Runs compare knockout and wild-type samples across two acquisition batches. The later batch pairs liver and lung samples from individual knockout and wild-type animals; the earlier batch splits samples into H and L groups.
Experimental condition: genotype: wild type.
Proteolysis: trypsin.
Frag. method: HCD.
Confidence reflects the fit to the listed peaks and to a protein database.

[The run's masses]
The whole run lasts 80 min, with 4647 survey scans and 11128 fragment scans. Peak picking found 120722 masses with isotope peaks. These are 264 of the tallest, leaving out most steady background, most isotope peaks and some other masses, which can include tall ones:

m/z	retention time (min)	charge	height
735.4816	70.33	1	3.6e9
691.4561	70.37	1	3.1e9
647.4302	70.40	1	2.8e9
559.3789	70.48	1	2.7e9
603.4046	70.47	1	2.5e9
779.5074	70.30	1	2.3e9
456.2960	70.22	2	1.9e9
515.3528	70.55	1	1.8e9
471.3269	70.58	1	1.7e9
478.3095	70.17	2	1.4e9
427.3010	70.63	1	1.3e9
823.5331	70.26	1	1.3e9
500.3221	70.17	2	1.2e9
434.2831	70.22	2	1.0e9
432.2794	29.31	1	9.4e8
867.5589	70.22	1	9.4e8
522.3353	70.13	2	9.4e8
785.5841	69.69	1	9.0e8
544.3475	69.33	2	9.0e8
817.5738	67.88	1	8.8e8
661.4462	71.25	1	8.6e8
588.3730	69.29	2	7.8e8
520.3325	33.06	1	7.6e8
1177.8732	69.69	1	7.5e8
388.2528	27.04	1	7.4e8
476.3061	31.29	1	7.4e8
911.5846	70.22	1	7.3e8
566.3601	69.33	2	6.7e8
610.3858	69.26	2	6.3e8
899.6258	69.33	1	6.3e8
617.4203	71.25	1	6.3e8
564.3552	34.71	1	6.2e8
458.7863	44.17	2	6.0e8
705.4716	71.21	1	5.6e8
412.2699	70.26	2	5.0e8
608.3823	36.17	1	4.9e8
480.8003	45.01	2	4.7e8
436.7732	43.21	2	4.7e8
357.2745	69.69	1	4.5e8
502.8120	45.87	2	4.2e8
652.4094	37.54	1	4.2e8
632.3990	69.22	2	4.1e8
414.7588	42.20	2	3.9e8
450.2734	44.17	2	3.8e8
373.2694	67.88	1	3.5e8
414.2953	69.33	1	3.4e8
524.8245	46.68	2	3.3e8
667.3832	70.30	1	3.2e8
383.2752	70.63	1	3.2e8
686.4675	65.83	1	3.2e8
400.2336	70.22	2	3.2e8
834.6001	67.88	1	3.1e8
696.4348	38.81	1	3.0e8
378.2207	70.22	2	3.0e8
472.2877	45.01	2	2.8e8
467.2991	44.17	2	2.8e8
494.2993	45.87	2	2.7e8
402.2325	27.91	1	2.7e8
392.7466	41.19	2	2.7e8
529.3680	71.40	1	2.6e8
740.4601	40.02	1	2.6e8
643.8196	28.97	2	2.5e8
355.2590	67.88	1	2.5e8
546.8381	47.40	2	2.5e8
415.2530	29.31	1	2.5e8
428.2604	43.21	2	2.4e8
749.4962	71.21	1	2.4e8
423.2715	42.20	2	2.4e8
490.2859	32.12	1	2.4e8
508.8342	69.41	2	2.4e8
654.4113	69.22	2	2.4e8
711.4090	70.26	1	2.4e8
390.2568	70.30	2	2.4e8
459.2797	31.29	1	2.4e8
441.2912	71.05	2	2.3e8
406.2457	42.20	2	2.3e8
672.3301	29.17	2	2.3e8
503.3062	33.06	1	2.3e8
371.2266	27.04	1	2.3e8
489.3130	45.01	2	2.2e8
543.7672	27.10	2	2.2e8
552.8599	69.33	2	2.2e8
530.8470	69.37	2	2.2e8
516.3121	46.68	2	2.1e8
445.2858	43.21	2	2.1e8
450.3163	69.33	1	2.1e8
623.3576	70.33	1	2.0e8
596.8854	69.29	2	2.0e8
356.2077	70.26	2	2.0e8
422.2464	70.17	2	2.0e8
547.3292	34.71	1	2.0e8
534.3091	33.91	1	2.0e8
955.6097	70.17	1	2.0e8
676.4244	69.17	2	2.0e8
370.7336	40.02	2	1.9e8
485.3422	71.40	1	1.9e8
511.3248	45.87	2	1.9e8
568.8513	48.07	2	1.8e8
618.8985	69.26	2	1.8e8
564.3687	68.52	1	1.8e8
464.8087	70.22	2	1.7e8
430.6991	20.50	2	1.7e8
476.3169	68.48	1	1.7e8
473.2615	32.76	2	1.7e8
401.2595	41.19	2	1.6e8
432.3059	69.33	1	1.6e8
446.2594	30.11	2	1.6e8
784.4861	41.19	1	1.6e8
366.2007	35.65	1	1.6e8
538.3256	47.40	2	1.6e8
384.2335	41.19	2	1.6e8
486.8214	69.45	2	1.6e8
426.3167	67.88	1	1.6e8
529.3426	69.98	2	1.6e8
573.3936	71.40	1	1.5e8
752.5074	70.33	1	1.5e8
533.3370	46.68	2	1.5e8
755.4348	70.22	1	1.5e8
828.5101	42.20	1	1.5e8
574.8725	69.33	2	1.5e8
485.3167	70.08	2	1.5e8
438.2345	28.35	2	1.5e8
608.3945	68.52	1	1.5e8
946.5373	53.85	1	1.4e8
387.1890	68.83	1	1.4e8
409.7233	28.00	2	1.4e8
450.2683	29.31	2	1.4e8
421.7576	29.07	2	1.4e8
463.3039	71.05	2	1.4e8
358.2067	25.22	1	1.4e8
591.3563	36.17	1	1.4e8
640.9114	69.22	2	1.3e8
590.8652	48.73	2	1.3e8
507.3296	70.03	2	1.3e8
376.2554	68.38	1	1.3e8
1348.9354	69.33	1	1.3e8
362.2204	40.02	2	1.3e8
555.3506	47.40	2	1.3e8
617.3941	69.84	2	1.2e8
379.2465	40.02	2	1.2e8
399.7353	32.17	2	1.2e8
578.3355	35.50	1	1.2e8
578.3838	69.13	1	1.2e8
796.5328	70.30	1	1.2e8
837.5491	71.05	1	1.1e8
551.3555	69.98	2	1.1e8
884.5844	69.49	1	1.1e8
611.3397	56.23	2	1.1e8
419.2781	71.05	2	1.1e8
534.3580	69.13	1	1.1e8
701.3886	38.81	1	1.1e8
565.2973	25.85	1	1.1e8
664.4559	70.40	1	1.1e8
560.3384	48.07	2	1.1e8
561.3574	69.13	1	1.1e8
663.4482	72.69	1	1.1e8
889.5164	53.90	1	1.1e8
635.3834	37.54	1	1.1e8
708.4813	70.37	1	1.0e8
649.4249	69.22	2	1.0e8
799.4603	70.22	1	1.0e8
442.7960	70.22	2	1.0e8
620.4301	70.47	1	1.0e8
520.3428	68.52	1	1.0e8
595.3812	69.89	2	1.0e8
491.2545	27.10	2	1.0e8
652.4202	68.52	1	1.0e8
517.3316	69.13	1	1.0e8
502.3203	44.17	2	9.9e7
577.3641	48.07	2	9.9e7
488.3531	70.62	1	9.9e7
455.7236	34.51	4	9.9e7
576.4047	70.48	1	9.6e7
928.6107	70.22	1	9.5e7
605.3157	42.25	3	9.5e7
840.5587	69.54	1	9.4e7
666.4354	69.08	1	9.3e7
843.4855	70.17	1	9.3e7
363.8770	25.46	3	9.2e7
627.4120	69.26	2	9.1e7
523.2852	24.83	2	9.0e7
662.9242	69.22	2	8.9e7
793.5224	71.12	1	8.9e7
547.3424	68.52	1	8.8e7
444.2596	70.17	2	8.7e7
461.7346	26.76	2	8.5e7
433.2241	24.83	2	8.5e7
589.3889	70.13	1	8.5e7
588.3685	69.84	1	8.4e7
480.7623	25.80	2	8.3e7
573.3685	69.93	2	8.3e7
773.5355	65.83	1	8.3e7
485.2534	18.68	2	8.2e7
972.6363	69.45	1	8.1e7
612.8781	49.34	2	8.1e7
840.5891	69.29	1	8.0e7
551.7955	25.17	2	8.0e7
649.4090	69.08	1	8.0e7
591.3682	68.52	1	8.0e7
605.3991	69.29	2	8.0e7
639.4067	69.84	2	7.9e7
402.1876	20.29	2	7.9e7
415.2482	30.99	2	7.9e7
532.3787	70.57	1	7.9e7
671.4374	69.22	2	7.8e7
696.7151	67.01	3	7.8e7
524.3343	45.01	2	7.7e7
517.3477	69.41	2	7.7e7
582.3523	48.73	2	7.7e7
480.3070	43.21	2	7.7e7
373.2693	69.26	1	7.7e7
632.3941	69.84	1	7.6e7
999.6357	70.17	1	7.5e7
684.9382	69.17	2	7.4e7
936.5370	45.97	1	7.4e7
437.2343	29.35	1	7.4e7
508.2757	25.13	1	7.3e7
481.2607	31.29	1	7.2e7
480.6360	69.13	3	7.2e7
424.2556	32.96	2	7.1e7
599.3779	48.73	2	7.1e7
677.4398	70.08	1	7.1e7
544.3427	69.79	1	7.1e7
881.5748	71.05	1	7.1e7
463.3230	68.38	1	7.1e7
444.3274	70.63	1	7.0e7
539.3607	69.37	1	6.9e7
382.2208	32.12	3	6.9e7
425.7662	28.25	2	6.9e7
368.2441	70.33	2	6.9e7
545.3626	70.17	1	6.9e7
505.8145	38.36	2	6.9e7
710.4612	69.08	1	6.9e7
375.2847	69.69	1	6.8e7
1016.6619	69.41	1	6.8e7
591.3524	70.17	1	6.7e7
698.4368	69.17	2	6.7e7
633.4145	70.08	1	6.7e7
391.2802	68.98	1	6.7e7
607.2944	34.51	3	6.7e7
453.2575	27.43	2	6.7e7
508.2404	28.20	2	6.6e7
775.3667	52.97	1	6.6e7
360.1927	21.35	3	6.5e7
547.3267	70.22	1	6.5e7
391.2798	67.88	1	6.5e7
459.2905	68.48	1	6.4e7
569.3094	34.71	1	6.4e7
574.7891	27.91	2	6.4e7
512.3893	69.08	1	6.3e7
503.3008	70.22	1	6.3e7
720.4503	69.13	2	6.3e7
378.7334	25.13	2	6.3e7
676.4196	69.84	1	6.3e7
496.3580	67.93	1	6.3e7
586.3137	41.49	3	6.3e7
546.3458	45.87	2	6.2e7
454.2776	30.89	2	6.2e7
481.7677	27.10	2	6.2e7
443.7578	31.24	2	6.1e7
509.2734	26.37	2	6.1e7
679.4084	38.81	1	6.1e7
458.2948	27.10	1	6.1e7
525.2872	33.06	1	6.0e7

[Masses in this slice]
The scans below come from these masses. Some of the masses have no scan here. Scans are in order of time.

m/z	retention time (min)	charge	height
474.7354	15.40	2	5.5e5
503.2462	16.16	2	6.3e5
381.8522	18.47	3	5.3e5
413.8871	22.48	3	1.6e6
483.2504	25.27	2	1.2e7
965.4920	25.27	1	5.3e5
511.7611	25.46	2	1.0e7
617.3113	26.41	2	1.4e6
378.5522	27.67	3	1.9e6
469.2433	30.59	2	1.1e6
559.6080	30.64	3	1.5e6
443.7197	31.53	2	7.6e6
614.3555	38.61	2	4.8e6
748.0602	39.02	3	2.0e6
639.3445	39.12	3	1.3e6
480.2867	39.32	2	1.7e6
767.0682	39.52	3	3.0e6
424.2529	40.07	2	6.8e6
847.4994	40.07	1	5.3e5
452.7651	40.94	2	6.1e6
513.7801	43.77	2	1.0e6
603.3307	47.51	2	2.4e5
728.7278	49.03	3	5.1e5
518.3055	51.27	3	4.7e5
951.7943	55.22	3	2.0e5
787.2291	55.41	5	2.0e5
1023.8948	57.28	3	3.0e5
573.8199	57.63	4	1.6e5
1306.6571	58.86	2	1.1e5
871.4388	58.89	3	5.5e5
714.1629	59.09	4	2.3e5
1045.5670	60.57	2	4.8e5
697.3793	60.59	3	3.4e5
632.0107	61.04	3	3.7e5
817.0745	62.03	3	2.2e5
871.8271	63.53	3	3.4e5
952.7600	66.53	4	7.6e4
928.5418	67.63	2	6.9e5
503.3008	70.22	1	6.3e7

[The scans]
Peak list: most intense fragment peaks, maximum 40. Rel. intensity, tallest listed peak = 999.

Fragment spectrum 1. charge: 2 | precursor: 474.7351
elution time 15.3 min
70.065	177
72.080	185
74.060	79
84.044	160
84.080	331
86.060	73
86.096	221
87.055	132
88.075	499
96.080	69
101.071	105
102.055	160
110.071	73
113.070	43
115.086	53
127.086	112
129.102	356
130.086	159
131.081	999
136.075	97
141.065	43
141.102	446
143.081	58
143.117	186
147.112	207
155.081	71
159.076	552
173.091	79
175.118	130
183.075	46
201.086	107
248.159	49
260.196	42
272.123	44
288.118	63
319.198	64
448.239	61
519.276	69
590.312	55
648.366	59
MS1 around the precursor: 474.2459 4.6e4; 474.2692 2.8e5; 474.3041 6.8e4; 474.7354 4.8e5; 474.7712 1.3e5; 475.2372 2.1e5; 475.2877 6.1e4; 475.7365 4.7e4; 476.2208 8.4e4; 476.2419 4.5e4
Possible identities:
1) SAEAAAEATK (99%)
Assignments:
| m/z | ion |
|---|---|
| 147.11 | y1 |
| 248.16 | y2 |
| 319.20 | y3 |
| 448.24 | y4 |
| 519.28 | y5 |
| 590.31 | y6 |
| 159.08 | b2 |
| 288.12 | b3 |
| 129.10 | y1-H2O |
| 130.09 | y1-NH3 |
| 141.07 | b2-H2O |
| 131.08 | a2 |
| 272.12 | int(AEA) |
| 74.06 | immonium T |
| 84.04 | immonium E-H2O |
| 84.08 | immonium K-NH3 |
| 102.06 | immonium E |

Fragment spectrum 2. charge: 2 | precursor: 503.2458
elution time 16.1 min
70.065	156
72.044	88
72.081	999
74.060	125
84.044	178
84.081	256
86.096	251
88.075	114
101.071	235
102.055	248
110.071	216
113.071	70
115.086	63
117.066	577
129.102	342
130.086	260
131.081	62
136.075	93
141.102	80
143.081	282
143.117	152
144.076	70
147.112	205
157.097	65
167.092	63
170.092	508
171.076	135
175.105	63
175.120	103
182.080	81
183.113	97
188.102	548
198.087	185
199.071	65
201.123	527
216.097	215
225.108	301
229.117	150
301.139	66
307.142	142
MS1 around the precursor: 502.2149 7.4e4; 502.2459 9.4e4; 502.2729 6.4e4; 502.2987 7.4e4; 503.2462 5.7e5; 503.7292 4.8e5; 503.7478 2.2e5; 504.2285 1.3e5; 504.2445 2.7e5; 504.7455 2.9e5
Possible identities: no peptide assigned

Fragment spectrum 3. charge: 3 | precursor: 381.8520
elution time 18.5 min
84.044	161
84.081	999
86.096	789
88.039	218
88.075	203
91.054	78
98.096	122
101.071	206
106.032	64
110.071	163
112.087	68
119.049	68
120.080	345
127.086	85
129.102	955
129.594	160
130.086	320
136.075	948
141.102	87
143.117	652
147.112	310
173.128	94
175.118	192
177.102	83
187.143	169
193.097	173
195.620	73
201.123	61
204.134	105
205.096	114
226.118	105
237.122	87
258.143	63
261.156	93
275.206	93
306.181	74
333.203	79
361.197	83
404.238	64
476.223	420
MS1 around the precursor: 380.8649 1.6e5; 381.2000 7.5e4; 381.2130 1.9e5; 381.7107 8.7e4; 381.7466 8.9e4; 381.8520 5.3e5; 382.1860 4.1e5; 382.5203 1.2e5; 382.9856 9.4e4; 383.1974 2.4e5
Possible identities:
1) (+57.02)-RFDYDDKK (65%)
Assignments:
| m/z | ion |
|---|---|
| 147.11 | y1 |
| 275.21 | y2 |
| 195.62 | y3²⁺ |
| 361.20 | b2 |
| 476.22 | b3 |
| 129.10 | y1-H2O |
| 130.09 | y1-NH3 |
| 129.59 | y2-NH3²⁺ |
| 333.20 | a2 |
| 84.08 | immonium K-NH3 |
| 88.04 | immonium D |
| 112.09 | immonium R-NH3 |
| 120.08 | immonium F |
| 136.08 | immonium Y |

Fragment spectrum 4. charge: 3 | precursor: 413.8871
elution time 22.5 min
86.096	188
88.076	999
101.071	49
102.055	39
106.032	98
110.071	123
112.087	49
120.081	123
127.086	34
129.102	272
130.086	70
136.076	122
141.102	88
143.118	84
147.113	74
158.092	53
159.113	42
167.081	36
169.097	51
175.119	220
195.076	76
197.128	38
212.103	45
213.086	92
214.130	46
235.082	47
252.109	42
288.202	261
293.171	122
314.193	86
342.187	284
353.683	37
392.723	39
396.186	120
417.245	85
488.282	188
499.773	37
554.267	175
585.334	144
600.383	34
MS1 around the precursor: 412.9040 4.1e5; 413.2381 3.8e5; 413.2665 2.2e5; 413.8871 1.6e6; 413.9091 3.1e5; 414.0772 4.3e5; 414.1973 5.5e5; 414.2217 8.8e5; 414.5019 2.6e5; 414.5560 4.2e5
Possible identities:
1) (+57.02)-RQPDTPAELR (85%)
Assignments:
| m/z | ion |
|---|---|
| 175.12 | y1 |
| 288.20 | y2 |
| 417.25 | y3 |
| 488.28 | y4 |
| 585.33 | y5 |
| 293.17 | y5²⁺ |
| 214.13 | b1 |
| 342.19 | b2 |
| 554.27 | b4 |
| 158.09 | y1-NH3 |
| 314.19 | a2 |
| 86.10 | immonium L/I |
| 101.07 | immonium Q |
| 102.06 | immonium E |
| 112.09 | immonium R-NH3 |

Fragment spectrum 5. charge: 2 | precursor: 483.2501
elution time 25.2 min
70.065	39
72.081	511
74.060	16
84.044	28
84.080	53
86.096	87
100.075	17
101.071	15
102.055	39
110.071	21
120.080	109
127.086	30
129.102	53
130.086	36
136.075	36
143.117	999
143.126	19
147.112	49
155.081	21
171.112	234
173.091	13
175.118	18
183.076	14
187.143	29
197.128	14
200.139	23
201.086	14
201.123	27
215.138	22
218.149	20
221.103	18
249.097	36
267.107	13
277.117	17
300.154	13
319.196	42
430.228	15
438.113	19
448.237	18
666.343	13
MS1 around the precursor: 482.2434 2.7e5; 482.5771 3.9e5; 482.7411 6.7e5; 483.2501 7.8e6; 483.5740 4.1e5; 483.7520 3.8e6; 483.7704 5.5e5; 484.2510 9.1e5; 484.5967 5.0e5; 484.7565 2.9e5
Possible identities:
1) AVEAFETAK (99%)
Assignments:
| m/z | ion |
|---|---|
| 147.11 | y1 |
| 218.15 | y2 |
| 319.20 | y3 |
| 448.24 | y4 |
| 666.34 | y6 |
| 171.11 | b2 |
| 300.15 | b3 |
| 129.10 | y1-H2O |
| 130.09 | y1-NH3 |
| 200.14 | y2-H2O |
| 201.12 | y2-NH3 |
| 430.23 | y4-H2O |
| 143.12 | a2 |
| 155.08 | int(TA-H2O) |
| 173.09 | int(TA) |
| 183.08 | int(EA-H2O) |
| 201.09 | int(EA) |
| 277.12 | int(FE) |
| 72.08 | immonium V |
| 74.06 | immonium T |
| 84.04 | immonium E-H2O |
| 84.08 | immonium K-NH3 |
| 102.06 | immonium E |
| 120.08 | immonium F |

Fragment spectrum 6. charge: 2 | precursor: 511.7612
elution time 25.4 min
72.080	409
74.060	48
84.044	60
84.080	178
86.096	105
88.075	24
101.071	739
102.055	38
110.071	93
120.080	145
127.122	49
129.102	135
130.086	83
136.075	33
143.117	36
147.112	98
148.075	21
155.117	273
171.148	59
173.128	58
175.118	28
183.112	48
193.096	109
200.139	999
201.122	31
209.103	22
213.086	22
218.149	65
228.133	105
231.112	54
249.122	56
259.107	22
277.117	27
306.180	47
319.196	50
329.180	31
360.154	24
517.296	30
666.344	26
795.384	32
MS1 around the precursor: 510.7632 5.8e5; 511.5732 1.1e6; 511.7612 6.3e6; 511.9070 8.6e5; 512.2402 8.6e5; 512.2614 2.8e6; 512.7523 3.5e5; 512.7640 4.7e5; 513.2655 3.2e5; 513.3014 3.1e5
Against scan 5, the neutral mass is about 57.02 Da heavier. The peaks in common include that scan's y1, y2, y3 and y6. Shifted by that mass: scan 5's b2 to 228.13.
Possible identities:
1) (+57.02)-AVEAFETAK (75%)
Assignments:
| m/z | ion |
|---|---|
| 147.11 | y1 |
| 218.15 | y2 |
| 319.20 | y3 |
| 666.34 | y6 |
| 795.38 | y7 |
| 228.13 | b2 |
| 129.10 | y1-H2O |
| 130.09 | y1-NH3 |
| 201.12 | y2-NH3 |
| 101.07 | a1 |
| 200.14 | a2 |
| 329.18 | a3 |
| 249.12 | int(FE-CO) |
| 259.11 | int(FE-H2O) |
| 277.12 | int(FE) |
| 72.08 | immonium V |
| 74.06 | immonium T |
| 84.04 | immonium E-H2O |
| 84.08 | immonium K-NH3 |
| 102.06 | immonium E |
| 120.08 | immonium F |

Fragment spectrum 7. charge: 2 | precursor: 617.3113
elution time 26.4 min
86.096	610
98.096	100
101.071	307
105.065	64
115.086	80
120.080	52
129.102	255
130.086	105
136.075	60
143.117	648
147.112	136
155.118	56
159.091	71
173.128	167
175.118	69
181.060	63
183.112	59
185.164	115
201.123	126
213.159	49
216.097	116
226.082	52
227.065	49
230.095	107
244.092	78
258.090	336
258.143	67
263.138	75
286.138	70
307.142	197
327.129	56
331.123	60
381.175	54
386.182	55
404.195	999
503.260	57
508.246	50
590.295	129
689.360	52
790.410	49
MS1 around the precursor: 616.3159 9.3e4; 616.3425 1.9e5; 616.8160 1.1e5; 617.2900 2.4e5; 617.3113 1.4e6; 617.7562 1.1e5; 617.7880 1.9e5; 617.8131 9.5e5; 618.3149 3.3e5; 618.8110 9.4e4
Possible identities:
1) LSQDTVSVPC(+57.02)K (99%)
Assignments:
| m/z | ion |
|---|---|
| 147.11 | y1 |
| 307.14 | y2 |
| 404.20 | y3 |
| 503.26 | y4 |
| 590.30 | y5 |
| 689.36 | y6 |
| 790.41 | y7 |
| 201.12 | b2 |
| 129.10 | y1-H2O |
| 130.09 | y1-NH3 |
| 386.18 | y3-H2O |
| 508.25 | y9-H2O²⁺ |
| 183.11 | b2-H2O |
| 173.13 | a2 |
| 216.10 | int(SQ) |
| 230.10 | int(PC(+57.02)-CO) |
| 244.09 | int(QD) |
| 258.09 | int(PC(+57.02)) |
| 331.12 | int(SQD) |
| 86.10 | immonium L/I |
| 101.07 | immonium Q |

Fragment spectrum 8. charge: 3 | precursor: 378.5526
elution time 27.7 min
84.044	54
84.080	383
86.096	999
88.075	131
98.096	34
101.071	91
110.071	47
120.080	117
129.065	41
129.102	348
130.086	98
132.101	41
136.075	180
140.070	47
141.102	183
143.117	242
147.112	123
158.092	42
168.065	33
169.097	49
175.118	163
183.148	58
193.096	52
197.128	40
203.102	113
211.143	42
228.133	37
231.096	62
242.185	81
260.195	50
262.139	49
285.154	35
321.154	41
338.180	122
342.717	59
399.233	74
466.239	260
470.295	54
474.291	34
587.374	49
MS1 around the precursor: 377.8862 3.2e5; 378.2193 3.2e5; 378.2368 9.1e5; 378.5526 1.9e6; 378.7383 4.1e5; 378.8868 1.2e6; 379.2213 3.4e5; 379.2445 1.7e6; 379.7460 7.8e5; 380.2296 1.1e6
Possible identities: unassigned

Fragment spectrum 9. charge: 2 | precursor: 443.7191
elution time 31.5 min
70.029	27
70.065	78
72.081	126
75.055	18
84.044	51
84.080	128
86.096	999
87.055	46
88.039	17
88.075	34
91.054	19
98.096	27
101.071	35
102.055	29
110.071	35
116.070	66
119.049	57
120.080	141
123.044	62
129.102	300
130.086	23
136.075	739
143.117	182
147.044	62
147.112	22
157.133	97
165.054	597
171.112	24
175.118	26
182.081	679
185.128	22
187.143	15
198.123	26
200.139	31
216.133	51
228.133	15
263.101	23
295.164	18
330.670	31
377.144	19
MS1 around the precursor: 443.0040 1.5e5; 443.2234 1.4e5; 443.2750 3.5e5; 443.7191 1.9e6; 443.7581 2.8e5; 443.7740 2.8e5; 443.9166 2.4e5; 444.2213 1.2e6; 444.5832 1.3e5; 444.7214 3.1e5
Possible identities:
1) SKFDNLY (75%)
Assignments:
| m/z | ion |
|---|---|
| 182.08 | y1 |
| 295.16 | y2 |
| 216.13 | b2 |
| 198.12 | b2-H2O |
| 200.14 | int(NL-CO) |
| 228.13 | int(NL) |
| 263.10 | int(FD) |
| 377.14 | int(FDN) |
| 84.08 | immonium K-NH3 |
| 86.10 | immonium L/I |
| 87.06 | immonium N |
| 88.04 | immonium D |
| 120.08 | immonium F |
| 136.08 | immonium Y |

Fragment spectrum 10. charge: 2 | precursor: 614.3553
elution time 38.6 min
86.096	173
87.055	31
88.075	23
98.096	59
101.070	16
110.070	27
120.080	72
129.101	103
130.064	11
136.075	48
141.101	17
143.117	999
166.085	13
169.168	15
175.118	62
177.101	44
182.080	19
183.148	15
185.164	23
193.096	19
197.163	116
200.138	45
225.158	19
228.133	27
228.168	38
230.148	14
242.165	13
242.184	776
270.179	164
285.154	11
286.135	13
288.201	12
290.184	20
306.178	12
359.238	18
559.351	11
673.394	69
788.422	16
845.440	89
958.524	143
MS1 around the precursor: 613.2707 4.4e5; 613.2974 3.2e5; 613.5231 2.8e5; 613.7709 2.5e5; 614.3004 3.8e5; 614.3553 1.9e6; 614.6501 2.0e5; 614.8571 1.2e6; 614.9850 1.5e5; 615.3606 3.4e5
Possible identities:
1) (+57.02)-LVLGDNSLAIR (70%)
Assignments:
| m/z | ion |
|---|---|
| 175.12 | y1 |
| 288.20 | y2 |
| 359.24 | y3 |
| 559.35 | y5 |
| 673.39 | y6 |
| 788.42 | y7 |
| 845.44 | y8 |
| 958.52 | y9 |
| 270.18 | b2 |
| 143.12 | a1 |
| 242.18 | a2 |
| 286.14 | int(LGD) |
| 86.10 | immonium L/I |
| 87.06 | immonium N |

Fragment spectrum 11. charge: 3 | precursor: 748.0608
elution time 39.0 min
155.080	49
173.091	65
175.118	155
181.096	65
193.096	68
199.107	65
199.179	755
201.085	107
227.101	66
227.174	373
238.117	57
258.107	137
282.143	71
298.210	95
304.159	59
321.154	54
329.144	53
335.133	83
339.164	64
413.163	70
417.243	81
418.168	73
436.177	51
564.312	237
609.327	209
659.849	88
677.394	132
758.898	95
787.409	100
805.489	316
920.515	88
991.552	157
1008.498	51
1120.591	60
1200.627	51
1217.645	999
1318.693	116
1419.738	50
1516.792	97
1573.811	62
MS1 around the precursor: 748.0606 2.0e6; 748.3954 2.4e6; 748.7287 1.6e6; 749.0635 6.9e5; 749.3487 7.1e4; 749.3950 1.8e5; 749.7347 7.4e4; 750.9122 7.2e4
Possible identities:
1) IIAEGANGPTTPEADKIFLER (99%)
Assignments:
| m/z | ion |
|---|---|
| 175.12 | y1 |
| 304.16 | y2 |
| 417.24 | y3 |
| 564.31 | y4 |
| 677.39 | y5 |
| 805.49 | y6 |
| 920.52 | y7 |
| 991.55 | y8 |
| 1120.59 | y9 |
| 1217.65 | y10 |
| 609.33 | y10²⁺ |
| 1318.69 | y11 |
| 659.85 | y11²⁺ |
| 1419.74 | y12 |
| 1516.79 | y13 |
| 758.90 | y13²⁺ |
| 1573.81 | y14 |
| 787.41 | y14²⁺ |
| 1008.50 | y19²⁺ |
| 227.17 | b2 |
| 298.21 | b3 |
| 1200.63 | y10-NH3 |
| 199.18 | a2 |
| 155.08 | int(GP) |
| 173.09 | int(AE-CO) |
| 181.10 | int(PT-H2O) |
| 199.11 | int(PT) |
| 201.09 | int(AE) |
| 227.10 | int(PE) |
| 258.11 | int(AEG) |
| 329.14 | int(AEGA) |
| 413.16 | int(PEAD) |

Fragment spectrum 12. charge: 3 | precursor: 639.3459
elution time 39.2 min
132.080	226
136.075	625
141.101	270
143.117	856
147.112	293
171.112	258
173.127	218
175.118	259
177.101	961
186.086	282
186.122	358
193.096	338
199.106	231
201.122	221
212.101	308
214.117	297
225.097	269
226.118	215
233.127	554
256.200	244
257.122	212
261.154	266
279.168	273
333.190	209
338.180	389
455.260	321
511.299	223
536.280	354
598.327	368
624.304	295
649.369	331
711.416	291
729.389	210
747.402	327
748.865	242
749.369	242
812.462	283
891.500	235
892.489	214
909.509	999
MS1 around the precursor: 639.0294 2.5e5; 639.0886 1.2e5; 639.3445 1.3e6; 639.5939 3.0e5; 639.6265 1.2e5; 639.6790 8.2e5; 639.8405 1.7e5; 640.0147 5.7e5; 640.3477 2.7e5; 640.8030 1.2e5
Possible identities:
1) (+57.02)-FKVDLSPYPTISHINK (70%)
Assignments:
| m/z | ion |
|---|---|
| 147.11 | y1 |
| 261.15 | y2 |
| 511.30 | y4 |
| 598.33 | y5 |
| 711.42 | y6 |
| 812.46 | y7 |
| 909.51 | y8 |
| 455.26 | y8²⁺ |
| 333.19 | b2 |
| 747.40 | b6 |
| 891.50 | y8-H2O |
| 892.49 | y8-NH3 |
| 729.39 | b6-H2O |
| 177.10 | a1 |
| 171.11 | int(PT-CO) |
| 173.13 | int(LS-CO) |
| 199.11 | int(PT) |
| 201.12 | int(LS) |
| 225.10 | int(SH) |
| 338.18 | int(ISH) |
| 536.28 | int(PTISH) |
| 136.08 | immonium Y |

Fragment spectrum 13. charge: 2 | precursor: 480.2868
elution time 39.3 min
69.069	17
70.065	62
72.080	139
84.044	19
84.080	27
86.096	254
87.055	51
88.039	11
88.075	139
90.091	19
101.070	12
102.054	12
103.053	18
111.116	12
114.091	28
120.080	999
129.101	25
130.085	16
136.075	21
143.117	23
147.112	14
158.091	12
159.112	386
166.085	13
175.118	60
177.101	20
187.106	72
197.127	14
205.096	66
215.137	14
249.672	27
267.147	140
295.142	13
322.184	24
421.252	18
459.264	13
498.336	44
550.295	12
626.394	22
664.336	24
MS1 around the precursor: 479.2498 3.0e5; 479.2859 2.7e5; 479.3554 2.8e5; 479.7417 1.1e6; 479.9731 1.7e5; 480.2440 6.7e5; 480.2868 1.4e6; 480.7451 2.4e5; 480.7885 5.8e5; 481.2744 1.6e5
Possible identities: no confident match

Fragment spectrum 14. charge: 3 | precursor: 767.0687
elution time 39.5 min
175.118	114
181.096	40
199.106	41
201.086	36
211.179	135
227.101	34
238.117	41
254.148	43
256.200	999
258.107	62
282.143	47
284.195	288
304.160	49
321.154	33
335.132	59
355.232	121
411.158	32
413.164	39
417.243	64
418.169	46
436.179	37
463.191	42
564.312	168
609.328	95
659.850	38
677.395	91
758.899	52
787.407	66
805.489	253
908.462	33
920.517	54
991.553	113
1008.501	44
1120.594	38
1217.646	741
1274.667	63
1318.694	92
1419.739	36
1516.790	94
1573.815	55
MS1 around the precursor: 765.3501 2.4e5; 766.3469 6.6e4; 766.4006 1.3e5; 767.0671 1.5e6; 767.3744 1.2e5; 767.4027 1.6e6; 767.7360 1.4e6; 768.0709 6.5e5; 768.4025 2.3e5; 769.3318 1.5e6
Compared with scan 11, the neutral mass is about 57.02 Da heavier. Recurring here: that scan's y11, y11²⁺, y12, y13, y13²⁺, y14, y14²⁺ and y19²⁺. Moved by the same mass: that scan's b2 to 284.20, b3 to 355.23.
Possible identities:
1) (+57.02)-IIAEGANGPTTPEADKIFLER (70%)
Assignments:
| m/z | ion |
|---|---|
| 175.12 | y1 |
| 304.16 | y2 |
| 417.24 | y3 |
| 564.31 | y4 |
| 677.40 | y5 |
| 805.49 | y6 |
| 920.52 | y7 |
| 991.55 | y8 |
| 1120.59 | y9 |
| 1217.65 | y10 |
| 609.33 | y10²⁺ |
| 1318.69 | y11 |
| 659.85 | y11²⁺ |
| 1419.74 | y12 |
| 1516.79 | y13 |
| 758.90 | y13²⁺ |
| 1573.82 | y14 |
| 787.41 | y14²⁺ |
| 908.46 | y17²⁺ |
| 1008.50 | y19²⁺ |
| 284.20 | b2 |
| 355.23 | b3 |
| 256.20 | a2 |
| 181.10 | int(PT-H2O) |
| 199.11 | int(PT) |
| 201.09 | int(AE) |
| 227.10 | int(PE) |
| 258.11 | int(AEG) |
| 413.16 | int(PEAD) |

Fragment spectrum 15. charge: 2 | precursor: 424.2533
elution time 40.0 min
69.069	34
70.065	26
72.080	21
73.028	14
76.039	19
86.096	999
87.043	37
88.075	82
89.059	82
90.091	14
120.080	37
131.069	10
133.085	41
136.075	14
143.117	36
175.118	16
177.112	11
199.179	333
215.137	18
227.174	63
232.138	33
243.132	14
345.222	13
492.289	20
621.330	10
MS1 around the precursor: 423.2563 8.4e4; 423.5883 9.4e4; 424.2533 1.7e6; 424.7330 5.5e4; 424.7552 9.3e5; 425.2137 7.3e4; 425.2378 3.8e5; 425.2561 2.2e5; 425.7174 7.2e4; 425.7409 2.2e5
Possible identities:
1) ILEFLGR (95%)
Assignments:
| m/z | ion |
|---|---|
| 175.12 | y1 |
| 232.14 | y2 |
| 345.22 | y3 |
| 492.29 | y4 |
| 621.33 | y5 |
| 227.17 | b2 |
| 199.18 | a2 |
| 215.14 | int(LE-CO) |
| 243.13 | int(LE) |
| 86.10 | immonium L/I |
| 120.08 | immonium F |

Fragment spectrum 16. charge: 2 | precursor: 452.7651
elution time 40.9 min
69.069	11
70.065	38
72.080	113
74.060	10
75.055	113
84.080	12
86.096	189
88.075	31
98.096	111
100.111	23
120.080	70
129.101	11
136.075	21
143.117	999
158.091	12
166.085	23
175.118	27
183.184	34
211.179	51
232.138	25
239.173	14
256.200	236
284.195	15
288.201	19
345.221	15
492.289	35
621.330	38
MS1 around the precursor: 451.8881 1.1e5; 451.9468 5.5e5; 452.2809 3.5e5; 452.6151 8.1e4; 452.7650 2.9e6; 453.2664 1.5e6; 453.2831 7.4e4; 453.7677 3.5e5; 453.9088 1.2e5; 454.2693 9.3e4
Compared with scan 15, this peptide measures about 57.02 Da heavier. The peaks in common include scan 15's y1, y2, y3, y4 and y5. Moved by the same mass: that scan's b2 to 284.20.
Possible identities:
1) (+57.02)-ILEFLGR (75%)
Assignments:
| m/z | ion |
|---|---|
| 175.12 | y1 |
| 232.14 | y2 |
| 345.22 | y3 |
| 492.29 | y4 |
| 621.33 | y5 |
| 284.20 | b2 |
| 158.09 | y1-NH3 |
| 143.12 | a1 |
| 256.20 | a2 |
| 86.10 | immonium L/I |
| 120.08 | immonium F |

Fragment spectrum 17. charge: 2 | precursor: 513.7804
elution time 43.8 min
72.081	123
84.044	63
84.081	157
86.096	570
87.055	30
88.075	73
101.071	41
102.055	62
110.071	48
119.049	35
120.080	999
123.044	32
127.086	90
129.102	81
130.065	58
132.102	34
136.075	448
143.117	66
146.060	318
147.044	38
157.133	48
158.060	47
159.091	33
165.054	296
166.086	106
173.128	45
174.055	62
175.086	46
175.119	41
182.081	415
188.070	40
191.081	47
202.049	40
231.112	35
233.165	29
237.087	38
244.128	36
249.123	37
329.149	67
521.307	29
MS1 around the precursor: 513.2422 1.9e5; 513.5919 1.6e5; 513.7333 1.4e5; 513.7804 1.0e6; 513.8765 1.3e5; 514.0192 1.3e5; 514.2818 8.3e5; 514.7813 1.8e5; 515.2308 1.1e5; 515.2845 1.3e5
Possible identities: unidentified

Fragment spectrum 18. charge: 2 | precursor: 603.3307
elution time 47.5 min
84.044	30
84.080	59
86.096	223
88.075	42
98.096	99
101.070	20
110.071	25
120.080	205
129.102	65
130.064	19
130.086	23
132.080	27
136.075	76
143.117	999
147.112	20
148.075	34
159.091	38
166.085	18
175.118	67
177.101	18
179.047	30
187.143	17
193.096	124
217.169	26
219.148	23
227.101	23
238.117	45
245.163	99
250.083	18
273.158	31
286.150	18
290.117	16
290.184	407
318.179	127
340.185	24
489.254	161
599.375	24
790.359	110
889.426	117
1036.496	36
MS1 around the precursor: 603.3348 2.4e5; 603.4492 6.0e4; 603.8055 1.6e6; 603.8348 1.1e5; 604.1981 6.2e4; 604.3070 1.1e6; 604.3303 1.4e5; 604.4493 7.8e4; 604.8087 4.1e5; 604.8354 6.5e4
Possible identities:
1) (+57.02)-YC(+57.02)LLPEILK (35%)
Assignments:
| m/z | ion |
|---|---|
| 147.11 | y1 |
| 599.38 | y5 |
| 129.10 | y1-H2O |
| 130.09 | y1-NH3 |
| 193.10 | a1 |
| 84.04 | immonium E-H2O |
| 84.08 | immonium K-NH3 |
| 86.10 | immonium L/I |
| 136.08 | immonium Y |

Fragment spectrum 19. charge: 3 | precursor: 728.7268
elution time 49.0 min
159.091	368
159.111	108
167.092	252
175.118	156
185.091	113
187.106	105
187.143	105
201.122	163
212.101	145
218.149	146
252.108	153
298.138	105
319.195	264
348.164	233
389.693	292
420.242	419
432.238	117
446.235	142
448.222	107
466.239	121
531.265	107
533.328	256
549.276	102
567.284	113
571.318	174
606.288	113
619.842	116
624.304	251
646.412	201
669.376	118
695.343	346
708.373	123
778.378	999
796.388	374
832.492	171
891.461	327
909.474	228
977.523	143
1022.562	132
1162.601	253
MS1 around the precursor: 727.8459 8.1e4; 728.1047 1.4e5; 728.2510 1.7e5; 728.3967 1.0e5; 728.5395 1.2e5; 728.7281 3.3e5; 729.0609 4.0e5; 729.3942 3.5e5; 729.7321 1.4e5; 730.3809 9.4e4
Possible identities:
1) (+57.02)-HGLTTGATLISDQWLLTTAK (60%)
2) H(+57.02)GLTTGATLISDQWLLTTAK (10%)
These differ only in where the modification sits.
Assignments, taking the likeliest candidate:
| m/z | ion |
|---|---|
| 218.15 | y2 |
| 319.20 | y3 |
| 420.24 | y4 |
| 533.33 | y5 |
| 646.41 | y6 |
| 832.49 | y7 |
| 1162.60 | y10 |
| 252.11 | b2 |
| 466.24 | b4 |
| 567.28 | b5 |
| 624.30 | b6 |
| 695.34 | b7 |
| 796.39 | b8 |
| 909.47 | b9 |
| 1022.56 | b10 |
| 201.12 | y2-NH3 |
| 448.22 | b4-H2O |
| 549.28 | b5-H2O |
| 606.29 | b6-H2O |
| 778.38 | b8-H2O |
| 389.69 | b8-H2O²⁺ |
| 891.46 | b9-H2O |
| 446.24 | b9-H2O²⁺ |
| 167.09 | a1 |
| 159.09 | immonium W |

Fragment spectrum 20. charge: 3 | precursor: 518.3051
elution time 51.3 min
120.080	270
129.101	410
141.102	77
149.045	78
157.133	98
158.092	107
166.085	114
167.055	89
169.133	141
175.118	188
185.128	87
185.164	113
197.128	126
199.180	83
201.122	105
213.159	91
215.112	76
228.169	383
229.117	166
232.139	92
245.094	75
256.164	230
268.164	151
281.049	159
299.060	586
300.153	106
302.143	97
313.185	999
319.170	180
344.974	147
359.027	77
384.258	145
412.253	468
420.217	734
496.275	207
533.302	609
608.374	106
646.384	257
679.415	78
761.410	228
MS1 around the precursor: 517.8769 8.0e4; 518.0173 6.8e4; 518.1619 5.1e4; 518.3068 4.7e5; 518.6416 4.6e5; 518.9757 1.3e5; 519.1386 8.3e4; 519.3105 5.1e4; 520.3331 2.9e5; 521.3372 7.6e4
Possible identities:
1) (+57.02)-VVGVPVALDLITSGR (75%)
Assignments:
| m/z | ion |
|---|---|
| 175.12 | y1 |
| 232.14 | y2 |
| 319.17 | y3 |
| 420.22 | y4 |
| 533.30 | y5 |
| 646.38 | y6 |
| 761.41 | y7 |
| 256.16 | b2 |
| 313.19 | b3 |
| 412.25 | b4 |
| 608.37 | b6 |
| 679.42 | b7 |
| 158.09 | y1-NH3 |
| 215.11 | y2-NH3 |
| 302.14 | y3-NH3 |
| 129.10 | a1 |
| 228.17 | a2 |
| 384.26 | a4 |
| 157.13 | int(AL-CO) |
| 169.13 | int(VP-CO) |
| 185.13 | int(AL) |
| 197.13 | int(VP) |
| 201.12 | int(LD-CO) |
| 229.12 | int(LD) |
| 268.16 | int(PVA) |
| 300.15 | int(ALD) |
| 496.28 | int(PVALD) |

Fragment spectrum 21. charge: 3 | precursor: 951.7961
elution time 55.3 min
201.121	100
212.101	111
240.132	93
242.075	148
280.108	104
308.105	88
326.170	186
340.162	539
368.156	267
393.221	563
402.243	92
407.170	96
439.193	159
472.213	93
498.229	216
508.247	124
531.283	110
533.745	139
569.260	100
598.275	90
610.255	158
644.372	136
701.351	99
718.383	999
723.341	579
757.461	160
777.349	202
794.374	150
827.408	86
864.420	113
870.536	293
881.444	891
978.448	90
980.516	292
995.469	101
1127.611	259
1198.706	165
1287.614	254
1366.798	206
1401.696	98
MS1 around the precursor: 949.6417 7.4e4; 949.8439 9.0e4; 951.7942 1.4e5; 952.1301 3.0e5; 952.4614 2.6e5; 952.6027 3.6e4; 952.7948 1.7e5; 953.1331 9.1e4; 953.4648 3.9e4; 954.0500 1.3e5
Possible identities:
1) (+57.02)-YFAGNLASGGAAGATSLC(+57.02)FVYPLDFAR (75%)
Assignments:
| m/z | ion |
|---|---|
| 393.22 | y3 |
| 508.25 | y4 |
| 718.38 | y6 |
| 881.44 | y7 |
| 980.52 | y8 |
| 1287.61 | y10 |
| 368.16 | b2 |
| 439.19 | b3 |
| 610.26 | b5 |
| 723.34 | b6 |
| 794.37 | b7 |
| 995.47 | b10 |
| 701.35 | y6-NH3 |
| 864.42 | y7-NH3 |
| 978.45 | y19-NH3²⁺ |
| 777.35 | b7-NH3 |
| 340.16 | a2 |
| 201.12 | int(SL) |
| 280.11 | int(C(+57.02)F-CO) |
| 308.11 | int(C(+57.02)F) |
| 326.17 | int(PLD) |
| 407.17 | int(C(+57.02)FV) |

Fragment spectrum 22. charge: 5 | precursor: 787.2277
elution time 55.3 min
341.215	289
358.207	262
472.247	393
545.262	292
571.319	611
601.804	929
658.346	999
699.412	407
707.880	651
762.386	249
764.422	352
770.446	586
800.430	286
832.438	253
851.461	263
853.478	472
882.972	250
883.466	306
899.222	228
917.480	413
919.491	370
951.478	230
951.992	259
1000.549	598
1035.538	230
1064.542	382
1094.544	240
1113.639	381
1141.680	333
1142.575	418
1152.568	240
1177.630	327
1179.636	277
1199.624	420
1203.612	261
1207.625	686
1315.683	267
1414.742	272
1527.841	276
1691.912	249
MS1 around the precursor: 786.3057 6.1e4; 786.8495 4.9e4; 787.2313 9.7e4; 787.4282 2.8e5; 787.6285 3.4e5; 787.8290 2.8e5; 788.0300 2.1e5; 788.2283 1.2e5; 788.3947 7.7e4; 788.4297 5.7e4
Possible identities:
1) (+57.02)-AVLPAVC(+57.02)FNRPFLIVIYHTSAQSILFM(+15.99)AKVNNPK (35%)
Assignments:
| m/z | ion |
|---|---|
| 358.21 | y3 |
| 472.25 | y4 |
| 571.32 | y5 |
| 699.41 | y6 |
| 770.45 | y7 |
| 917.48 | y8 |
| 1064.54 | y9 |
| 1177.63 | y10 |
| 832.44 | y15²⁺ |
| 882.97 | y16²⁺ |
| 951.48 | y17²⁺ |
| 341.22 | b3 |
| 853.48 | y8-CH4SO |
| 1000.55 | y9-CH4SO |
| 1113.64 | y10-CH4SO |
| 919.49 | y17-CH4SO²⁺ |
| 883.47 | y16²⁺ 13C |

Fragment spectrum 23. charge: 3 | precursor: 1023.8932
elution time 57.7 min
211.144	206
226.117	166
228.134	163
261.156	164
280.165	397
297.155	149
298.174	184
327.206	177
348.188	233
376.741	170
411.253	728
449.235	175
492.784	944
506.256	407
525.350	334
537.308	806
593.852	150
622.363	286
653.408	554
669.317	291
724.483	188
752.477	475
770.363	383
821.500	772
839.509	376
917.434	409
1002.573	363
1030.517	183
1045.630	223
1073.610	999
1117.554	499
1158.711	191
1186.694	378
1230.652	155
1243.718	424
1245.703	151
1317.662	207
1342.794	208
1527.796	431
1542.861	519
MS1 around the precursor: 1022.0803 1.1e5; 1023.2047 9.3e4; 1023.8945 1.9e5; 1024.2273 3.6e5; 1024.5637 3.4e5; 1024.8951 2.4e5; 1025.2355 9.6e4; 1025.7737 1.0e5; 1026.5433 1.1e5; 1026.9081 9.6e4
Possible identities:
1) (+57.02)-RVLVQVSYAIGVAEPLSISIFTYGTSNK (70%)
Assignments:
| m/z | ion |
|---|---|
| 261.16 | y2 |
| 348.19 | y3 |
| 449.24 | y4 |
| 506.26 | y5 |
| 669.32 | y6 |
| 770.36 | y7 |
| 917.43 | y8 |
| 1030.52 | y9 |
| 1117.55 | y10 |
| 1317.66 | y12 |
| 1527.80 | y14 |
| 525.35 | b4 |
| 653.41 | b5 |
| 327.21 | b5²⁺ |
| 752.48 | b6 |
| 376.74 | b6²⁺ |
| 839.51 | b7 |
| 1002.57 | b8 |
| 1073.61 | b9 |
| 537.31 | b9²⁺ |
| 1186.69 | b10 |
| 593.85 | b10²⁺ |
| 1243.72 | b11 |
| 622.36 | b11²⁺ |
| 1342.79 | b12 |
| 1542.86 | b14 |
| 821.50 | b7-H2O |
| 411.25 | b7-H2O²⁺ |
| 492.78 | b8-H2O²⁺ |
| 724.48 | a6 |
| 211.14 | int(PL) |
| 228.13 | int(VQ) |
| 280.17 | int(PLS-H2O) |
| 298.17 | int(PLS) |

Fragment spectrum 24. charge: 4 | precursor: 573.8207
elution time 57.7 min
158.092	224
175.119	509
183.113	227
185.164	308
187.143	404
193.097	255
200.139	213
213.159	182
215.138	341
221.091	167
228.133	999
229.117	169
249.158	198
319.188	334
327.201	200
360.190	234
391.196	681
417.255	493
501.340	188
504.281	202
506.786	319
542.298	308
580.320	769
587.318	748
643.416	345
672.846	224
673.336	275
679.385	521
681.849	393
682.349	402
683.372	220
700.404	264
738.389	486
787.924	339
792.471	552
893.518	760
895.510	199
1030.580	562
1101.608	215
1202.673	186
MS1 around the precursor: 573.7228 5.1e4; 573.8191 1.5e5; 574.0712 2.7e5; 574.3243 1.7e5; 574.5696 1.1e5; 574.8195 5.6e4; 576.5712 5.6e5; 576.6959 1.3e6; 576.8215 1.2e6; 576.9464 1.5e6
Possible identities:
1) (+57.02)-LGYLTLVLC(+57.02)TAHTLVYGGKR (70%)
Assignments:
| m/z | ion |
|---|---|
| 175.12 | y1 |
| 417.26 | y4 |
| 580.32 | y5 |
| 679.39 | y6 |
| 792.47 | y7 |
| 893.52 | y8 |
| 1030.58 | y9 |
| 1101.61 | y10 |
| 1202.67 | y11 |
| 681.85 | y12²⁺ |
| 738.39 | y13²⁺ |
| 787.92 | y14²⁺ |
| 228.13 | b2 |
| 391.20 | b3 |
| 504.28 | b4 |
| 158.09 | y1-NH3 |
| 506.79 | y9-H2O²⁺ |
| 672.85 | y12-H2O²⁺ |
| 673.34 | y12-NH3²⁺ |
| 587.32 | b5-H2O |
| 700.40 | b6-H2O |
| 200.14 | a2 |
| 185.16 | int(LV-CO) |
| 187.14 | int(LT-CO) |
| 193.10 | int(GY-CO) |
| 213.16 | int(LV) |
| 215.14 | int(LT) |
| 221.09 | int(GY) |
| 682.35 | y12²⁺ 13C |

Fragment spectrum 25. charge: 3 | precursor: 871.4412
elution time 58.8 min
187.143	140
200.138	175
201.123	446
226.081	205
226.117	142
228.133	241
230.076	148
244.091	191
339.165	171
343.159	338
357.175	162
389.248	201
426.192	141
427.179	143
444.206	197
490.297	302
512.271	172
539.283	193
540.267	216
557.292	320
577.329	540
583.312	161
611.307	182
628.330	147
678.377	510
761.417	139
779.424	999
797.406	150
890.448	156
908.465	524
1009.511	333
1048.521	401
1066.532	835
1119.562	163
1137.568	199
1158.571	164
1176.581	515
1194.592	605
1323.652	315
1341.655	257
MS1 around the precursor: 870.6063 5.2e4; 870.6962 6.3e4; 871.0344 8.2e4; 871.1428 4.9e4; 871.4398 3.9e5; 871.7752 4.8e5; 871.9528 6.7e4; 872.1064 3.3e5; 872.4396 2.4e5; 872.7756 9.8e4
Possible identities:
1) SLENLASTINDLFGAGTETTSTTLR (99%)
Assignments:
| m/z | ion |
|---|---|
| 389.25 | y3 |
| 490.30 | y4 |
| 577.33 | y5 |
| 678.38 | y6 |
| 779.42 | y7 |
| 908.47 | y8 |
| 1009.51 | y9 |
| 1066.53 | y10 |
| 1137.57 | y11 |
| 1194.59 | y12 |
| 1341.66 | y13 |
| 201.12 | b2 |
| 444.21 | b4 |
| 557.29 | b5 |
| 628.33 | b6 |
| 761.42 | y7-H2O |
| 890.45 | y8-H2O |
| 1048.52 | y10-H2O |
| 1119.56 | y11-H2O |
| 1176.58 | y12-H2O |
| 1323.65 | y13-H2O |
| 426.19 | b4-H2O |
| 427.18 | b4-NH3 |
| 539.28 | b5-H2O |
| 540.27 | b5-NH3 |
| 611.31 | b6-NH3 |
| 200.14 | int(NL-CO) |
| 226.08 | int(EN-H2O) |
| 228.13 | int(NL) |
| 230.08 | int(ND) |
| 244.09 | int(EN) |
| 339.17 | int(LEN-H2O) |
| 343.16 | int(IND) |
| 357.18 | int(LEN) |

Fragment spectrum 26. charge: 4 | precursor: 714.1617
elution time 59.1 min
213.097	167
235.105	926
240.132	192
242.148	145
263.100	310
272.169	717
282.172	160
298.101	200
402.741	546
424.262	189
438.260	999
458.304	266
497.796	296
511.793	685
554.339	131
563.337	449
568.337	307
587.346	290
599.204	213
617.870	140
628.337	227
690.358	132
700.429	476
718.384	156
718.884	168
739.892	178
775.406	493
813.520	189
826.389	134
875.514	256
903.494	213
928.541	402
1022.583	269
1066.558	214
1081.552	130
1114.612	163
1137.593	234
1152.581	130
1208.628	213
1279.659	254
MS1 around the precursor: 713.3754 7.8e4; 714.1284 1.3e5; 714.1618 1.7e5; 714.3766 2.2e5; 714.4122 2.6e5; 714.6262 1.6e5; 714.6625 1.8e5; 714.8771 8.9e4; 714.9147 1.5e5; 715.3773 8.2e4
Possible identities:
1) (+57.02)-LRVHIAGAFIVALGVAAAYKFGVAEPR (55%)
2) LRVH(+57.02)IAGAFIVALGVAAAYKFGVAEPR (15%)
These differ only in where the modification sits.
Assignments, taking the likeliest candidate:
| m/z | ion |
|---|---|
| 272.17 | y2 |
| 628.34 | y6 |
| 775.41 | y7 |
| 903.49 | y8 |
| 1066.56 | y9 |
| 1137.59 | y10 |
| 1208.63 | y11 |
| 1279.66 | y12 |
| 718.38 | y14²⁺ |
| 563.34 | b4 |
| 282.17 | b4²⁺ |
| 402.74 | b7²⁺ |
| 875.51 | b8 |
| 438.26 | b8²⁺ |
| 1022.58 | b9 |
| 511.79 | b9²⁺ |
| 568.34 | b10²⁺ |
| 617.87 | b11²⁺ |
| 235.11 | int(AY) |
| 242.15 | int(IAG) |
| 718.88 | y14²⁺ 13C |

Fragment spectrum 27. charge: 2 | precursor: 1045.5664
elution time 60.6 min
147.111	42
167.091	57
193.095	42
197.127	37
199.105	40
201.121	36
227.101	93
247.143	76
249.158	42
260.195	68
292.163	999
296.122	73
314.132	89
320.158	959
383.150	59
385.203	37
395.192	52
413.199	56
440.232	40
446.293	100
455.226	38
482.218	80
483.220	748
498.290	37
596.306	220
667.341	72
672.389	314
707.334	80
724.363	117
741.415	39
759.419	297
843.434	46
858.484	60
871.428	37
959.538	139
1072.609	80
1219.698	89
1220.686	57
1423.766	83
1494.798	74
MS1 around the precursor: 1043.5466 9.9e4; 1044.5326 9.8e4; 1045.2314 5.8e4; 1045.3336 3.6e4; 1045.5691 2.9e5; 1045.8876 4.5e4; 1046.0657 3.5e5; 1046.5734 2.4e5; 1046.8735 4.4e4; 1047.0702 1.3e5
Possible identities:
1) (+57.02)-VYYIAGFFLTVSPESVLK (75%)
Assignments:
| m/z | ion |
|---|---|
| 147.11 | y1 |
| 260.20 | y2 |
| 446.29 | y4 |
| 672.39 | y6 |
| 759.42 | y7 |
| 858.48 | y8 |
| 959.54 | y9 |
| 1072.61 | y10 |
| 1219.70 | y11 |
| 1423.77 | y13 |
| 1494.80 | y14 |
| 320.16 | b2 |
| 483.22 | b3 |
| 596.31 | b4 |
| 667.34 | b5 |
| 724.36 | b6 |
| 871.43 | b7 |
| 741.42 | y7-H2O |
| 292.16 | a2 |
| 455.23 | a3 |
| 843.43 | a7 |
| 199.11 | int(PE-CO) |
| 201.12 | int(TV) |
| 227.10 | int(PE) |
| 296.12 | int(SPE-H2O) |
| 314.13 | int(SPE) |
| 385.20 | int(TVSP) |
| 413.20 | int(VSPE) |

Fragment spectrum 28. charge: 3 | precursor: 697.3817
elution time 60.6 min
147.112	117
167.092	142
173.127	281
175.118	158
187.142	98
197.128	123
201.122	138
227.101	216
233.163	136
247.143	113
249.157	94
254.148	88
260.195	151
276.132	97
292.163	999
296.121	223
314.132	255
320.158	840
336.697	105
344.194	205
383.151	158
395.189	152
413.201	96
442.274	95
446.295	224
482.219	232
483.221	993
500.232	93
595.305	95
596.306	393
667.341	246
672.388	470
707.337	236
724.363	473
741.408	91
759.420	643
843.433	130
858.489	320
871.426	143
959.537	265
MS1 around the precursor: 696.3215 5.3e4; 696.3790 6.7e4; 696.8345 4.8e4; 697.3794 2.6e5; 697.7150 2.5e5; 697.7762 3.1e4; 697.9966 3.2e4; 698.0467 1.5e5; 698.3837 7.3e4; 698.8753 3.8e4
Possible identities:
1) (+57.02)-VYYIAGFFLTVSPESVLK (75%)
Assignments:
| m/z | ion |
|---|---|
| 147.11 | y1 |
| 260.20 | y2 |
| 446.30 | y4 |
| 672.39 | y6 |
| 336.70 | y6²⁺ |
| 759.42 | y7 |
| 858.49 | y8 |
| 959.54 | y9 |
| 320.16 | b2 |
| 483.22 | b3 |
| 596.31 | b4 |
| 667.34 | b5 |
| 724.36 | b6 |
| 871.43 | b7 |
| 741.41 | y7-H2O |
| 292.16 | a2 |
| 843.43 | a7 |
| 173.13 | int(TV-CO) |
| 201.12 | int(TV) |
| 227.10 | int(PE) |
| 276.13 | int(AGF) |
| 296.12 | int(SPE-H2O) |
| 314.13 | int(SPE) |
| 413.20 | int(VSPE) |

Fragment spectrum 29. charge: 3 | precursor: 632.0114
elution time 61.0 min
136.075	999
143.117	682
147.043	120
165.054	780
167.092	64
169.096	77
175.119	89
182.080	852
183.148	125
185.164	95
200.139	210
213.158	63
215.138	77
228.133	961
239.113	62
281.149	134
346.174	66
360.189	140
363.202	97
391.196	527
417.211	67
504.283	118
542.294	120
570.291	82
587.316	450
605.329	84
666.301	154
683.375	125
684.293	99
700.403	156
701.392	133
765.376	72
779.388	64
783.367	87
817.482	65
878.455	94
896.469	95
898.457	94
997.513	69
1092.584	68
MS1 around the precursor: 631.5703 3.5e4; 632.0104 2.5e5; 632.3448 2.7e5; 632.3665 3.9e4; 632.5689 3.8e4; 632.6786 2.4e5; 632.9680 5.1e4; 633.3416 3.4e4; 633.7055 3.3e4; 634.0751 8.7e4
Possible identities:
1) (+57.02)-LFPLLATAYAFHFLGR (25%)
Assignments:
| m/z | ion |
|---|---|
| 175.12 | y1 |
| 143.12 | a1 |
| 136.08 | immonium Y |

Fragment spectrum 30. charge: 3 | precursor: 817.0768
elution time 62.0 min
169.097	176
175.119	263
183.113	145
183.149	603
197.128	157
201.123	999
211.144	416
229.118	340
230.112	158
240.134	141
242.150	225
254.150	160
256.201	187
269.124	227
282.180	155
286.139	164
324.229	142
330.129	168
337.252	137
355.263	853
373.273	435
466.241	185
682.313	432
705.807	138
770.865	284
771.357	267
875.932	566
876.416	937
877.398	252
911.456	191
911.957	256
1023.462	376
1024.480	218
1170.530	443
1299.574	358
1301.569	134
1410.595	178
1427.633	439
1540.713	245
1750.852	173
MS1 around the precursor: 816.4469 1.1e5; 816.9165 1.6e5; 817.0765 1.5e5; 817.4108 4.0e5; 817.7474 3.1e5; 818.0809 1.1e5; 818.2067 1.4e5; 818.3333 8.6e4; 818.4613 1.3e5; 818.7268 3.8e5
Possible identities:
1) DLGTQLAPIIQEFFH(+57.02)SEQYR (75%)
Assignments:
| m/z | ion |
|---|---|
| 175.12 | y1 |
| 466.24 | y3 |
| 682.31 | y5 |
| 1023.46 | y7 |
| 1170.53 | y8 |
| 1299.57 | y9 |
| 1427.63 | y10 |
| 1540.71 | y11 |
| 770.87 | y11²⁺ |
| 1750.85 | y13 |
| 875.93 | y13²⁺ |
| 911.46 | y14²⁺ |
| 229.12 | b2 |
| 286.14 | b3 |
| 1410.60 | y10-NH3 |
| 705.81 | y10-NH3²⁺ |
| 201.12 | a2 |
| 169.10 | int(AP) |
| 183.15 | int(PI-CO) |
| 211.14 | int(PI) |
| 230.11 | int(TQ) |
| 242.15 | int(QL) |
| 282.18 | int(LAP) |
| 324.23 | int(PII) |
| 911.96 | y14²⁺ 13C |

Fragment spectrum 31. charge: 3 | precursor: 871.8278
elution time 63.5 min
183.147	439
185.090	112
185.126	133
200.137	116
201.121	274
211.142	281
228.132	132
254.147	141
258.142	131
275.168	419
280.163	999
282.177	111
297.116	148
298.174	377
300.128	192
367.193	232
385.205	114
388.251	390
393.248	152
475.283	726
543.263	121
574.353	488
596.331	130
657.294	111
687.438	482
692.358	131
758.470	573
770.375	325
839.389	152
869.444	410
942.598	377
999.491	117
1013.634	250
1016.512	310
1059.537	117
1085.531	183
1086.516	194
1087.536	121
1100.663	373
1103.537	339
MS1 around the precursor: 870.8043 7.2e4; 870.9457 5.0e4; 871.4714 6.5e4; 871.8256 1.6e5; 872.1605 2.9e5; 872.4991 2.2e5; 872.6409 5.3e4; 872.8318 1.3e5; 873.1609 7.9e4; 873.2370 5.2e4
Possible identities:
1) (+57.02)-NQDKNIVFSPLSISAALALVSLGAK (65%)
Assignments:
| m/z | ion |
|---|---|
| 275.17 | y3 |
| 388.25 | y4 |
| 475.28 | y5 |
| 574.35 | y6 |
| 687.44 | y7 |
| 758.47 | y8 |
| 942.60 | y10 |
| 1013.63 | y11 |
| 1100.66 | y12 |
| 300.13 | b2 |
| 657.29 | b5 |
| 770.38 | b6 |
| 869.44 | b7 |
| 1016.51 | b8 |
| 1103.54 | b9 |
| 200.14 | y2-H2O |
| 201.12 | y2-NH3 |
| 258.14 | y3-NH3 |
| 999.49 | b8-NH3 |
| 1085.53 | b9-H2O |
| 1086.52 | b9-NH3 |
| 543.26 | b9-H2O²⁺ |
| 692.36 | b12-NH3²⁺ |
| 183.15 | int(PL-CO) |
| 185.09 | int(SP) |
| 185.13 | int(AL) |
| 211.14 | int(PL) |
| 228.13 | int(NI) |
| 280.16 | int(SPL-H2O) |
| 298.17 | int(SPL) |
| 385.21 | int(SPLS) |

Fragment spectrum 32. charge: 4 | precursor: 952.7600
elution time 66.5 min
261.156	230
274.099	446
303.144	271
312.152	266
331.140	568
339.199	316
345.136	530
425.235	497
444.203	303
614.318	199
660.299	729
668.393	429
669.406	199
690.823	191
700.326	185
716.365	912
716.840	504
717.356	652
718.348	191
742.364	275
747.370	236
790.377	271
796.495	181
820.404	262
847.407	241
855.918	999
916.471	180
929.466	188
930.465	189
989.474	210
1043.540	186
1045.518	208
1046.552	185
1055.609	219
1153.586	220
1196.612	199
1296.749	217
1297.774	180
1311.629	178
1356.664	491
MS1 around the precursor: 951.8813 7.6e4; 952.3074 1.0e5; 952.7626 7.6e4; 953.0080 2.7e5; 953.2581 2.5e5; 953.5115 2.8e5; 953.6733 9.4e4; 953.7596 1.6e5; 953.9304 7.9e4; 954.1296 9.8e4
Possible identities:
1) (+57.02)-SEAVAQVFVHGESLQAFLIAVVVPDVESLPSWAQK (30%)
Assignments:
| m/z | ion |
|---|---|
| 716.37 | y6 |
| 916.47 | y8 |
| 1045.52 | y9 |
| 1356.66 | y12 |
| 274.10 | b2 |
| 345.14 | b3 |
| 444.20 | b4 |
| 742.36 | b7 |
| 1311.63 | b12 |
| 820.40 | b15²⁺ |
| 855.92 | b16²⁺ |
| 690.82 | b13-H2O²⁺ |
| 747.37 | b14-H2O²⁺ |
| 847.41 | b16-NH3²⁺ |
| 261.16 | int(FL) |
| 312.15 | int(VPD) |

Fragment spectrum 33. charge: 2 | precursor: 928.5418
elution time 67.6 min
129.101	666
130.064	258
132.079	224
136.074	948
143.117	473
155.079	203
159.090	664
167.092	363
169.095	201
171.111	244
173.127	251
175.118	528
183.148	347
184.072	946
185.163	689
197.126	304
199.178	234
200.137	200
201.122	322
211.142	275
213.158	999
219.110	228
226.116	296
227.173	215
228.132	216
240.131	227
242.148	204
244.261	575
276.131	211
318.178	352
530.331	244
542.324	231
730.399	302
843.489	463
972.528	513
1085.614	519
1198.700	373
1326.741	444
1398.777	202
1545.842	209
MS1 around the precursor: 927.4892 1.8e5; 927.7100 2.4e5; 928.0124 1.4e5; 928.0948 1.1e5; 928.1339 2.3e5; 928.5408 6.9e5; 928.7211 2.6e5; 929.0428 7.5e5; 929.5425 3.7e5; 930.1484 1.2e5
Possible identities:
1) VLVFAGALLELAEELLR (90%)
Assignments:
| m/z | ion |
|---|---|
| 175.12 | y1 |
| 730.40 | y6 |
| 843.49 | y7 |
| 972.53 | y8 |
| 1085.61 | y9 |
| 1198.70 | y10 |
| 213.16 | b2 |
| 530.33 | b5 |
| 185.16 | a2 |
| 242.15 | int(GAL) |
| 276.13 | int(FAG) |
| 318.18 | int(VFA) |

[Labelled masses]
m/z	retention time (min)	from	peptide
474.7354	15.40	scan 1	SAEAAAEATK
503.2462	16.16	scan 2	no label
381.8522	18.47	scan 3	(+57.02)-RFDYDDKK (uncertain)
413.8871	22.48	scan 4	(+57.02)-RQPDTPAELR
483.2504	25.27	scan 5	AVEAFETAK
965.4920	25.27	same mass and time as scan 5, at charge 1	AVEAFETAK
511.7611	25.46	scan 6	(+57.02)-AVEAFETAK (uncertain)
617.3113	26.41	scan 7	LSQDTVSVPC(+57.02)K
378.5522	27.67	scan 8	no label
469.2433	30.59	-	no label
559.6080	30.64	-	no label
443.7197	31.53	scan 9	SKFDNLY (uncertain)
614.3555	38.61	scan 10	(+57.02)-LVLGDNSLAIR (uncertain)
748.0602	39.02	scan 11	IIAEGANGPTTPEADKIFLER
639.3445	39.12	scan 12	(+57.02)-FKVDLSPYPTISHINK (uncertain)
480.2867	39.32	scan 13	no label
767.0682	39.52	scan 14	(+57.02)-IIAEGANGPTTPEADKIFLER (uncertain)
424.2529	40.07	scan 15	ILEFLGR
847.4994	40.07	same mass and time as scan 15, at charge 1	ILEFLGR
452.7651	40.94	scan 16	(+57.02)-ILEFLGR (uncertain)
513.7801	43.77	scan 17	no label
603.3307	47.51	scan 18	(+57.02)-YC(+57.02)LLPEILK (only a guess)
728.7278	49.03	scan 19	(+57.02)-HGLTTGATLISDQWLLTTAK (uncertain)
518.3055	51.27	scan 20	(+57.02)-VVGVPVALDLITSGR (uncertain)
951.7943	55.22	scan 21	(+57.02)-YFAGNLASGGAAGATSLC(+57.02)FVYPLDFAR (uncertain)
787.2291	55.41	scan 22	(+57.02)-AVLPAVC(+57.02)FNRPFLIVIYHTSAQSILFM(+15.99)AKVNNPK (only a guess)
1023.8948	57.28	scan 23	(+57.02)-RVLVQVSYAIGVAEPLSISIFTYGTSNK (uncertain)
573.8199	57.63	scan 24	(+57.02)-LGYLTLVLC(+57.02)TAHTLVYGGKR (uncertain)
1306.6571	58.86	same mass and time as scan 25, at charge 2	SLENLASTINDLFGAGTETTSTTLR
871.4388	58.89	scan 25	SLENLASTINDLFGAGTETTSTTLR
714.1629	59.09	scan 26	(+57.02)-LRVHIAGAFIVALGVAAAYKFGVAEPR (uncertain)
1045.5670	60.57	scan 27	(+57.02)-VYYIAGFFLTVSPESVLK (uncertain)
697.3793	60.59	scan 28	(+57.02)-VYYIAGFFLTVSPESVLK (uncertain)
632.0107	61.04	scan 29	(+57.02)-LFPLLATAYAFHFLGR (only a guess)
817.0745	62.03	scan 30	DLGTQLAPIIQEFFH(+57.02)SEQYR (uncertain)
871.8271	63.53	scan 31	(+57.02)-NQDKNIVFSPLSISAALALVSLGAK (uncertain)
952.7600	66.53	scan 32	(+57.02)-SEAVAQVFVHGESLQAFLIAVVVPDVESLPSWAQK (only a guess)
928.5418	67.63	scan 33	VLVFAGALLELAEELLR
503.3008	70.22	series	probably a PEG-type polymer or detergent, in a series 44.026 Da apart in neutral mass